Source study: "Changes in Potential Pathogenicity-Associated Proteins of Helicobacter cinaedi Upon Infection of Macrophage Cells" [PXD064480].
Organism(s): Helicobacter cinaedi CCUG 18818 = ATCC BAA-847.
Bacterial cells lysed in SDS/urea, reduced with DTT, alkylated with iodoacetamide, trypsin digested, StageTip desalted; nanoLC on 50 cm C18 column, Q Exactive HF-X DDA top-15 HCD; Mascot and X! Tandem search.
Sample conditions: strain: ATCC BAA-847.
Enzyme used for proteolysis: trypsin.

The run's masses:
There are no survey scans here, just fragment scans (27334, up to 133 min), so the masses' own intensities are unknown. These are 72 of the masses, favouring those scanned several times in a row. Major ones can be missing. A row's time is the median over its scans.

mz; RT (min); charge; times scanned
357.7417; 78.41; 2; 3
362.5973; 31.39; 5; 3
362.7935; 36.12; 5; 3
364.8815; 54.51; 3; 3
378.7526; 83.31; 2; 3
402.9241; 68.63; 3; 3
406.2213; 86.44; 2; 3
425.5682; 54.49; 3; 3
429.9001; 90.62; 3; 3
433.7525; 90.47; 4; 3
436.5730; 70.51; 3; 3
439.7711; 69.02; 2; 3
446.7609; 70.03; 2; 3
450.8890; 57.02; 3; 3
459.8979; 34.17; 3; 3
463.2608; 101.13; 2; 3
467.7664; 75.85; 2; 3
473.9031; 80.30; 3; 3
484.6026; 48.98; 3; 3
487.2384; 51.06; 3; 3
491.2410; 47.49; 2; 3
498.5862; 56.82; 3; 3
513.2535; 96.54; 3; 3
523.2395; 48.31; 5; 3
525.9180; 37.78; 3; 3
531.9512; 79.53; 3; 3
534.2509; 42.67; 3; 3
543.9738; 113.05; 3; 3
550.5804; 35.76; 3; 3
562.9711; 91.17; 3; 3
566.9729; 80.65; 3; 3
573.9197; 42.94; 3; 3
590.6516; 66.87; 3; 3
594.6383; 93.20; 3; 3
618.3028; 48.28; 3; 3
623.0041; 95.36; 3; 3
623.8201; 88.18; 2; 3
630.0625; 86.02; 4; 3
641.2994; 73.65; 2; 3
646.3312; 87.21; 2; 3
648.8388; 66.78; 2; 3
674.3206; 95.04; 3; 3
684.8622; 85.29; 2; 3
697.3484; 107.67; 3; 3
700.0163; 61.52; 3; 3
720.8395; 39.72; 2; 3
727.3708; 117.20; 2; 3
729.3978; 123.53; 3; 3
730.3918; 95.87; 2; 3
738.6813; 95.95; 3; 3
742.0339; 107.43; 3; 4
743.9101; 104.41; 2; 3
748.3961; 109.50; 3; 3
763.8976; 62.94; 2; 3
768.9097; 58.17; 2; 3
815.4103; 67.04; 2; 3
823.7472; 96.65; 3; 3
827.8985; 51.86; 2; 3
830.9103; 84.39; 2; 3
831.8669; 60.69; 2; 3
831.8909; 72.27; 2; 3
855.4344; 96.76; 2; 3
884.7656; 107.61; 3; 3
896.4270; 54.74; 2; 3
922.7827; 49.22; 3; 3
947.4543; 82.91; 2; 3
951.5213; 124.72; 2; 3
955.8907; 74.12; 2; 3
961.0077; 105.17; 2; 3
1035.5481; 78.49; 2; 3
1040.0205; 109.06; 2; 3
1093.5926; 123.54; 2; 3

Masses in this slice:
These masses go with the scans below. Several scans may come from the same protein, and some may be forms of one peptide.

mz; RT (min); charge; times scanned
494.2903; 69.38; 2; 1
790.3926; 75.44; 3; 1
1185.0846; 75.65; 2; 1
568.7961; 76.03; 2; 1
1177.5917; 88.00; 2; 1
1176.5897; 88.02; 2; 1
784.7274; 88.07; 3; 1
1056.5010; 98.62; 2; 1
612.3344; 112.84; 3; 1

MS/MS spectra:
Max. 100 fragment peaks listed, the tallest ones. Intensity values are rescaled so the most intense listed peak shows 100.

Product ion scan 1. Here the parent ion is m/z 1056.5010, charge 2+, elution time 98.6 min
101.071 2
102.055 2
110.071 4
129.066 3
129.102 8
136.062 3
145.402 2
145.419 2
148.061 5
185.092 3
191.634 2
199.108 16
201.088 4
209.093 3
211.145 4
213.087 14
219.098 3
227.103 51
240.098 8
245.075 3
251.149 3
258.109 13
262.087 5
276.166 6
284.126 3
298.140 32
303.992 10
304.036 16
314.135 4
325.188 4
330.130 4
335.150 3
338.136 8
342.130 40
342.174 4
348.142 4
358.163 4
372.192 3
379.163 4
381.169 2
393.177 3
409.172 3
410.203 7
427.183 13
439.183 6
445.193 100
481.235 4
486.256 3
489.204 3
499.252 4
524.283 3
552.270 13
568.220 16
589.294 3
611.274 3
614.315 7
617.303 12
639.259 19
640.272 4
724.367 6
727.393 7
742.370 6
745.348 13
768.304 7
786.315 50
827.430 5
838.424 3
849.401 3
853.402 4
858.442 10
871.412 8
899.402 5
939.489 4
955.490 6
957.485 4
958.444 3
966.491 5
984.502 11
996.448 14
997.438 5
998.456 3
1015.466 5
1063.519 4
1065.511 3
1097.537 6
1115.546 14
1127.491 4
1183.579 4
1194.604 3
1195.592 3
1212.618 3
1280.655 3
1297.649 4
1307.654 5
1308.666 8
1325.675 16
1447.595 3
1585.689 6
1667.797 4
Explained peaks:
445.19	y4
227.10	internal EP
786.32	y7
342.13	internal PDE
298.14	internal PEA
639.26	internal PDEPEA
1325.68	b12
199.11	internal EP-CO
213.09	internal PD
996.45	y9
1115.55	b10
258.11	b2
427.18	y4-H2O
552.27	internal PLPDE
984.50	b9
240.10	b2-H2O
871.41	b8
1308.67	b12-NH3
768.30	y7-H2O
410.20	b4-H2O
439.18	internal PDEP
724.37	b7-H2O
742.37	b7
1097.54	b10-H2O
1307.65	b12-H2O
899.40	y8
148.06	y1
966.49	b9-H2O
499.25	b5
211.15	internal PL
853.40	b8-H2O
481.24	b5-H2O
330.13	y3-H2O
201.09	y2-H2O
358.16	internal DEI
1127.49	y10
348.14	y3
489.20	internal DEIM
486.26	internal KDEI
129.07	internal GA
219.10	y2
185.09	internal PD-CO
209.09	internal EP-H2O
245.08	internal DE
102.06	a1
101.07	imm Q
Suggested sequence: EQIGAKDEIMPLPDEPEAE isolated at M+1 - 99%
Protein: Protein RecA (recA, A0AAI8ML62)

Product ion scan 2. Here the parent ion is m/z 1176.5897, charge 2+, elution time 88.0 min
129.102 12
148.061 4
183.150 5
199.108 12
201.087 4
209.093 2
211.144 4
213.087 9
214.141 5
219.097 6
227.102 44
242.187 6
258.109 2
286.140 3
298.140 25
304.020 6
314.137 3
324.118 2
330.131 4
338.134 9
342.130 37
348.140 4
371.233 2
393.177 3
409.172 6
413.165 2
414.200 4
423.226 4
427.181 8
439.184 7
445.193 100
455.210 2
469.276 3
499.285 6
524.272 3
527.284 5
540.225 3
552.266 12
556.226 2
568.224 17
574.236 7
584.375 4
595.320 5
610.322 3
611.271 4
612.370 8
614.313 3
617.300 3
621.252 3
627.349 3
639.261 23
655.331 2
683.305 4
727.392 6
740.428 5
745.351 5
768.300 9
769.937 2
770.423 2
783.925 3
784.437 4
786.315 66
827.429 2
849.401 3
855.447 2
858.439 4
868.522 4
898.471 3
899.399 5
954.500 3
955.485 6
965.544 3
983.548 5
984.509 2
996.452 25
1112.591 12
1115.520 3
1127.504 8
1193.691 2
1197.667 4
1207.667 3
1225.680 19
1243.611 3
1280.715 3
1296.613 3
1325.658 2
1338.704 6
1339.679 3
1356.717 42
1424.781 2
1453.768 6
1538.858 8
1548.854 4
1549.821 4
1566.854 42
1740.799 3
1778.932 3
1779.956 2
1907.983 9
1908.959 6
Explained peaks:
445.19	y4
786.32	y7
227.10	internal EP
1356.72	b12
1566.85	b14
342.13	internal PDE
996.45	y9
298.14	internal PEA
639.26	internal PDEPEA
1225.68	b11
568.22	internal PDEPE
552.27	internal PLPDE
1112.59	b10
199.11	internal EP-CO
213.09	internal PD
768.30	y7-H2O
1907.98	b17
427.18	y4-H2O
1538.86	a14
612.37	b5
1127.50	y10
439.18	internal PDEP
574.24	y5
242.19	b2
499.29	b4
1338.70	b12-H2O
727.39	b13²⁺
1453.77	b13
219.10	y2
183.15	internal PL-CO
983.55	b9
740.43	b7
899.40	y8
348.14	y3
148.06	y1
584.38	a5
868.52	b8
201.09	y2-H2O
1549.82	b14-NH3
423.23	internal PLPD
211.14	internal PL
330.13	y3-H2O
1548.85	b14-H2O
954.50	b17²⁺
1778.93	b16
1740.80	y16
1207.67	b11-H2O
783.93	b14²⁺
1339.68	b12-NH3
965.54	b9-H2O
371.23	b3
455.21	internal LPDE
556.23	y5-H2O
258.11	internal EQ
209.09	internal EP-H2O
324.12	internal PDE-H2O
Suggested sequence: IKEQIGAKDEIMPLPDEPEAE - 98%
Protein: Protein RecA (recA, A0AAI8ML62)

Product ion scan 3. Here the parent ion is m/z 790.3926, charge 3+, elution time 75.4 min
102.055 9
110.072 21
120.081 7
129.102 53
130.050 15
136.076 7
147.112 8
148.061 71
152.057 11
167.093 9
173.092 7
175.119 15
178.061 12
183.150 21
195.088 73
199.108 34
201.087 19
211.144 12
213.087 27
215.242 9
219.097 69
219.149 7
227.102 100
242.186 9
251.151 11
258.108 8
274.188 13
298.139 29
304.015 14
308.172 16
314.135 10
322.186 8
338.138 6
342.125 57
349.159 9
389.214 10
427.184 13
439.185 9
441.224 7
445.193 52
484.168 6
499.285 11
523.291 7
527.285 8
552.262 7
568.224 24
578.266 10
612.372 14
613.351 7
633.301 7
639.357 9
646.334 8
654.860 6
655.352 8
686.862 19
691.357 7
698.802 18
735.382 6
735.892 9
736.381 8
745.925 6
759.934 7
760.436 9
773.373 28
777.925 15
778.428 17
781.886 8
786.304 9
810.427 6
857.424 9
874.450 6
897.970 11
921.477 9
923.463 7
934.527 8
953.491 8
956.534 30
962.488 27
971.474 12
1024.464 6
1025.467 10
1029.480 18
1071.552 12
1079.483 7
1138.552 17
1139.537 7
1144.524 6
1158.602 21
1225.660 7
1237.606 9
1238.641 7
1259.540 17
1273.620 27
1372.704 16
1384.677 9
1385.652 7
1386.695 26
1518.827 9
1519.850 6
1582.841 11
Explained peaks:
148.06	y1
219.10	y2
445.19	y4
298.14	internal PEA
962.49	b17²⁺
568.22	internal PDEPE
686.86	b12²⁺
201.09	y2-H2O
1372.70	b12
130.05	y1-H2O
612.37	b5
427.18	y4-H2O
499.29	b4
897.97	b16²⁺
1582.84	b14
242.19	b2
102.06	imm E
439.19	internal PDEP
786.30	y7
953.49	b17-H2O²⁺
552.26	internal PLPDE
1225.66	b11
1079.48	y10-CH4SO
613.35	b11²⁺
735.38	b13²⁺
Suggested sequence: IKEQIGAKDEIM(+15.99)PLPDEPEAE isolated at M+1 - 99%
Protein: Protein RecA (recA, A0AAI8ML62)

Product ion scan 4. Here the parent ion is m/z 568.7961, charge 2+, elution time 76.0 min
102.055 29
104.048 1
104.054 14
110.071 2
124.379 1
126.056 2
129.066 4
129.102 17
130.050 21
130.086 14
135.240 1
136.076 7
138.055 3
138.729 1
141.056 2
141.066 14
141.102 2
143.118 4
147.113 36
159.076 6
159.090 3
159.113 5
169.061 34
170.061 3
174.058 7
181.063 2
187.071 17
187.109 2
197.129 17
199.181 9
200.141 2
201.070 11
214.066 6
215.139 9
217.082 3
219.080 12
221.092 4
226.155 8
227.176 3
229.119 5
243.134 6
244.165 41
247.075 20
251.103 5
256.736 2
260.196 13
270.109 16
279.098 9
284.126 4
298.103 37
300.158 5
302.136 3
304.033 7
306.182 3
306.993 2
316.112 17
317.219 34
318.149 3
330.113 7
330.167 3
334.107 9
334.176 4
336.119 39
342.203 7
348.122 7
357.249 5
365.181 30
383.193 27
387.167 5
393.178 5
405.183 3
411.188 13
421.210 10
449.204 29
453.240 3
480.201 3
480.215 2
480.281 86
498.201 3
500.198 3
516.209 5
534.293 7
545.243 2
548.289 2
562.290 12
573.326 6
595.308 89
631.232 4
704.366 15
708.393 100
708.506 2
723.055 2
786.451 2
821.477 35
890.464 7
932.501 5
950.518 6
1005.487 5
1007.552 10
Explained peaks:
708.39	y6
595.31	y5
480.28	y4
336.12	internal DYG
298.10	b3-H2O
147.11	y1
821.48	y7
317.22	y3
169.06	b2-H2O
102.06	a1
449.20	internal IDYG
316.11	b3
129.10	y1-H2O
187.07	b2
130.09	y1-NH3
260.20	y2
411.19	b4-H2O
215.14	internal EI-CO
279.10	internal DY
199.18	internal II-CO
136.08	imm Y
342.20	internal IID
950.52	y8
159.08	a2
243.13	internal EI
300.16	internal GEI
251.10	internal DY-CO
229.12	internal ID
932.50	y8-H2O
221.09	internal YG
334.18	internal YGI
227.18	internal II
Suggested sequence: EGEIIDYGIK - 99%
Protein: Protein RecA (recA, A0AAI8ML62)
Likely co-fragmented peptide: MDSVMSEIPK [z=2] - y2 244.17, b2 247.08, b3 334.11, y3 357.25, y5 573.33, y6 704.37, y8 890.46, y9 1005.49

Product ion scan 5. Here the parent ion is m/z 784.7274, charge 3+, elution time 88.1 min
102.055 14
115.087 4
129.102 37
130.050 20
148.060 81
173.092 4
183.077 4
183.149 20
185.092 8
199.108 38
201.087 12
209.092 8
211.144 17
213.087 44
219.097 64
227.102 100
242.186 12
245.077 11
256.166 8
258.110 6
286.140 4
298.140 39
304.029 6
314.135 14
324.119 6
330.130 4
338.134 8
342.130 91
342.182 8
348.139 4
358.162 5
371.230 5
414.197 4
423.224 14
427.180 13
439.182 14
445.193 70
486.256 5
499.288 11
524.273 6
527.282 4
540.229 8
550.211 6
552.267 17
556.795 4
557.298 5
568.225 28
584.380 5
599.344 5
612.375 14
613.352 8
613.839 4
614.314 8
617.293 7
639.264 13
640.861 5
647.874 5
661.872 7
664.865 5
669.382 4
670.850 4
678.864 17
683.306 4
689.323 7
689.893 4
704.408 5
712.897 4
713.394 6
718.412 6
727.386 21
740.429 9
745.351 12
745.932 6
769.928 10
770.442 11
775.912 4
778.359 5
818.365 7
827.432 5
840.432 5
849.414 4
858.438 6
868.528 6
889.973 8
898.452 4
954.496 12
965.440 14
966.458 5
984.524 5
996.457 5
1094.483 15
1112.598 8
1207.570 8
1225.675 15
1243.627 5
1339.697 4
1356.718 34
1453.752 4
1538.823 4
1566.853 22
The same neutral mass as scan 2, at another charge and at about the same time. Shared peaks include that scan's b13²⁺, b14, b17²⁺, y1, y2, y3, y4 and y9.
Explained peaks:
342.13	internal PDE
148.06	y1
445.19	y4
219.10	y2
298.14	internal PEA
1356.72	b12
568.23	internal PDEPE
1566.85	b14
727.39	b13²⁺
130.05	y1-H2O
678.86	b12²⁺
552.27	internal PLPDE
1225.68	b11
102.06	imm E
612.38	b5
439.18	internal PDEP
423.22	internal PLPD
427.18	y4-H2O
639.26	internal PDEPEA
954.50	b17²⁺
201.09	y2-H2O
242.19	b2
499.29	b4
740.43	b7
342.18	internal IMP
613.35	b11²⁺
1112.60	b10
889.97	b16²⁺
324.12	internal PDE-H2O
868.53	b8
371.23	b3
996.46	y9
358.16	internal DEI
486.26	internal KDEI
557.30	b10²⁺ iso1
584.38	a5
348.14	y3
330.13	y3-H2O
1339.70	b12-NH3
556.80	b10²⁺
1453.75	b13
669.38	b6
Suggested sequence: IKEQIGAKDEIMPLPDEPEAE - 99%
Protein: Protein RecA (recA, A0AAI8ML62)

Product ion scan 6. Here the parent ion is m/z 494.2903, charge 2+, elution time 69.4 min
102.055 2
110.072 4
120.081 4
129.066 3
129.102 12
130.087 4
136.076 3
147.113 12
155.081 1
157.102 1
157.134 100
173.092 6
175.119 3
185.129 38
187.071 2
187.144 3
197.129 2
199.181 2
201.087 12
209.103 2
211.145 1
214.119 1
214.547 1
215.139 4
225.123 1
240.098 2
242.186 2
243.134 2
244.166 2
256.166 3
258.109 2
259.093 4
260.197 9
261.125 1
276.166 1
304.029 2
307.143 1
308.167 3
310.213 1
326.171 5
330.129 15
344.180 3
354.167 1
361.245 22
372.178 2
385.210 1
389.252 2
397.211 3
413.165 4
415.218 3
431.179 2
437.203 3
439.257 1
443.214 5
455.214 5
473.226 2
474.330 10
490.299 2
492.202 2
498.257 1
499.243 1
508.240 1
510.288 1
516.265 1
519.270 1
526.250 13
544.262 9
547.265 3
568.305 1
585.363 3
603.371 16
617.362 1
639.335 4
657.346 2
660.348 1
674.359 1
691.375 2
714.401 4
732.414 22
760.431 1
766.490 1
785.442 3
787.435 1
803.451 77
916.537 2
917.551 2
Explained peaks:
157.13	a2
803.45	y7
185.13	b2
732.41	y6
361.25	y3
603.37	y5
330.13	internal AEE
129.10	y1-H2O
201.09	internal AE
147.11	y1
474.33	y4
260.20	y2
173.09	internal AE-CO
326.17	internal EIT-H2O
443.21	internal LAEE
714.40	y6-H2O
130.09	y1-NH3
215.14	internal IT
259.09	internal EE
256.17	b3
785.44	y7-H2O
187.14	internal IT-CO
585.36	y5-H2O
344.18	internal EIT
473.23	internal EEIT
197.13	internal IT-H2O
916.54	y8
243.13	internal EI
372.18	internal EEI
102.06	imm E
242.19	y2-H2O
354.17	internal EEI-H2O
225.12	internal EI-H2O
385.21	b4
Suggested sequence: ALAEEITLK - 99%
Protein: Protein RecA (recA, A0AAI8ML62)

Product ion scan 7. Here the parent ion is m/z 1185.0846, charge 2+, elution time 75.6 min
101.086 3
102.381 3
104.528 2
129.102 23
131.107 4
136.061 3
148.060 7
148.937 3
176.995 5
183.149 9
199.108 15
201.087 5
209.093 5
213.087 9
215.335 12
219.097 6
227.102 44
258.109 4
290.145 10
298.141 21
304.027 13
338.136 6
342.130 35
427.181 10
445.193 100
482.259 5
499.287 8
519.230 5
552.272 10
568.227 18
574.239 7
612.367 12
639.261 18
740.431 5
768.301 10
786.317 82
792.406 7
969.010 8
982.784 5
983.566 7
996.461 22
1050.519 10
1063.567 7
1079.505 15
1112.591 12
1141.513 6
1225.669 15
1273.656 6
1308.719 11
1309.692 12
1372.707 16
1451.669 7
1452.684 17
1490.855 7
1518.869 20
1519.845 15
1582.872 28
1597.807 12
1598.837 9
Explained peaks:
445.19	y4
786.32	y7
227.10	internal EP
342.13	internal PDE
1582.87	b14
996.46	y9
298.14	internal PEA
639.26	internal PDEPEA
568.23	internal PDEPE
1372.71	b12
1225.67	b11
199.11	internal EP-CO
612.37	b5
1112.59	b10
1308.72	b12-CH4SO
768.30	y7-H2O
427.18	y4-H2O
213.09	internal PD
499.29	b4
148.06	y1
983.57	b9
574.24	y5
219.10	y2
482.26	b4-NH3
740.43	b7
209.09	internal EP-H2O
201.09	y2-H2O
258.11	internal EQ
Suggested sequence: IKEQIGAKDEIM(+15.99)PLPDEPEAE isolated at M+1 - 98%
Protein: Protein RecA (recA, A0AAI8ML62)

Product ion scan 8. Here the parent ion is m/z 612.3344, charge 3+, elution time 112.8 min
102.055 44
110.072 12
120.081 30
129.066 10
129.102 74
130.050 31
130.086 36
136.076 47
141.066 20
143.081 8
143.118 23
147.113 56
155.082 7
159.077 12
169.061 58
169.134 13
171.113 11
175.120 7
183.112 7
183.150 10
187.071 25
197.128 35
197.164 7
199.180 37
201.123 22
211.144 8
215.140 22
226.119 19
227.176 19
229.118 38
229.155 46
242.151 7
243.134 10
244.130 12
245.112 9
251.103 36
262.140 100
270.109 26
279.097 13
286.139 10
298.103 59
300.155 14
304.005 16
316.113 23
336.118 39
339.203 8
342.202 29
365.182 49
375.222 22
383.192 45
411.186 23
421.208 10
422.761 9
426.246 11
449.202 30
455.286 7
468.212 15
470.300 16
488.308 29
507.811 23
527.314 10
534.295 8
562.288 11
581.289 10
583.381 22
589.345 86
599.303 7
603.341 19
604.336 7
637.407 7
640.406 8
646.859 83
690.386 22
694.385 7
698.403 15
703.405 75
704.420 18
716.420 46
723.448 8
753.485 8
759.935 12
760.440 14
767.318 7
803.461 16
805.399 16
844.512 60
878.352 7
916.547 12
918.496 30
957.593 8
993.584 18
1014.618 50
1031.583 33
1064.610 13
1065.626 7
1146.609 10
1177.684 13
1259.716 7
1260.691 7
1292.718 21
Explained peaks:
262.14	y2
589.35	y10²⁺
646.86	y11²⁺
703.41	y12²⁺
129.10	y1-H2O
844.51	y7
298.10	b3-H2O
169.06	b2-H2O
147.11	y1
1014.62	y9
136.08	imm Y
716.42	y6
102.06	a1
336.12	internal DYG
229.12	internal ID
199.18	internal II-CO
251.10	internal DY-CO
130.09	y1-NH3
449.20	internal IDYG
342.20	internal IID
488.31	y4
187.07	b2
411.19	b4-H2O
143.12	internal GI-CO
507.81	y9²⁺
316.11	b3
375.22	y3
201.12	internal ID-CO
215.14	internal EI-CO
1292.72	y11
227.18	internal II
603.34	y5
470.30	y4-H2O
698.40	y6-H2O
300.16	internal GEI
760.44	y13²⁺ iso1
1177.68	y10
279.10	internal DY
159.08	a2
759.94	y13²⁺
244.13	y2-H2O
171.11	internal GI
243.13	internal EI
245.11	y2-NH3
422.76	y7²⁺
957.59	y8
455.29	internal LDII
Suggested sequence: EGEIIDYGIKLDIIDK isolated at M+1 - 99%
Protein: Protein RecA (recA, A0AAI8ML62)

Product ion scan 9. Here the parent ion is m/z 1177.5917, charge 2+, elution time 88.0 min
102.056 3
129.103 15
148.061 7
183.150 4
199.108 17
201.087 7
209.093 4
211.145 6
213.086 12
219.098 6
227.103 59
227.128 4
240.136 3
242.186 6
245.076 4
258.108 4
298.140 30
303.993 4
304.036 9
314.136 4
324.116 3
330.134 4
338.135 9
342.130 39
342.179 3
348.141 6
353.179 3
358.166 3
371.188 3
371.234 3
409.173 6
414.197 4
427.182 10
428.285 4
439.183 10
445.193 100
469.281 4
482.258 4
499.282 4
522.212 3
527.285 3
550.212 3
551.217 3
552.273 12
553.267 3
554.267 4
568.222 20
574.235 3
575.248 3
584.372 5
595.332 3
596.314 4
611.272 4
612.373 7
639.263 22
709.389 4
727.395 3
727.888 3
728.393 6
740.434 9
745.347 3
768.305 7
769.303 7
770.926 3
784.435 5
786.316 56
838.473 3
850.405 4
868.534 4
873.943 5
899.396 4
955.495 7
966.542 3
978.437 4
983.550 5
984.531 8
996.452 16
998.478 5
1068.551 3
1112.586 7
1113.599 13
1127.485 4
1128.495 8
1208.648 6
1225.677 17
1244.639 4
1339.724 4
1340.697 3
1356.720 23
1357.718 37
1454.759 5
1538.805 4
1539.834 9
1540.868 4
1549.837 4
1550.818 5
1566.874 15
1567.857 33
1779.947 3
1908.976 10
Explained peaks:
445.19	y4
786.32	y7
342.13	internal PDE
1357.72	b12 iso1
298.14	internal PEA
1356.72	b12
639.26	internal PDEPEA
568.22	internal PDEPE
1225.68	b11
996.45	y9
1566.87	b14
1113.60	b10 iso1
427.18	y4-H2O
439.18	internal PDEP
740.43	b7
1128.50	y10 iso1
201.09	y2-H2O
769.30	y7-H2O iso1
768.31	y7-H2O
148.06	y1
1112.59	b10
612.37	b5
219.10	y2
242.19	b2
1208.65	b11-NH3
348.14	y3
983.55	b9
330.13	y3-H2O
868.53	b8
499.28	b4
978.44	y9-H2O
899.40	y8
1127.49	y10
482.26	b4-NH3
1549.84	b14-NH3
574.24	y5
371.23	b3
727.40	b13²⁺
102.06	imm E
Suggested sequence: IKEQIGAKDEIMPLPDEPEAE isolated at M+2 - 98%
Protein: Protein RecA (recA, A0AAI8ML62)

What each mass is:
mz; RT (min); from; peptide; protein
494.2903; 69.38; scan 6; ALAEEITLK; recA
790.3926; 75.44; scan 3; IKEQIGAKDEIM(+15.99)PLPDEPEAE isolated at M+1; recA
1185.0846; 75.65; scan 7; IKEQIGAKDEIM(+15.99)PLPDEPEAE isolated at M+1; recA
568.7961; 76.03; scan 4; EGEIIDYGIK; recA
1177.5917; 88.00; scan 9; IKEQIGAKDEIMPLPDEPEAE isolated at M+2; recA
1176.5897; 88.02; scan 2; IKEQIGAKDEIMPLPDEPEAE; recA
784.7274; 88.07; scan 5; IKEQIGAKDEIMPLPDEPEAE; recA
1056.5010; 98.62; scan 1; EQIGAKDEIMPLPDEPEAE isolated at M+1; recA
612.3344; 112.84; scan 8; EGEIIDYGIKLDIIDK isolated at M+1; recA

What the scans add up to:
- Scans 1, 2, 3, 4, 5, 6, 7, 8 and 9: 5 peptides of Protein RecA (recA, A0AAI8ML62). These scans cover residues 272-287 and 315-344 of its 344 residues.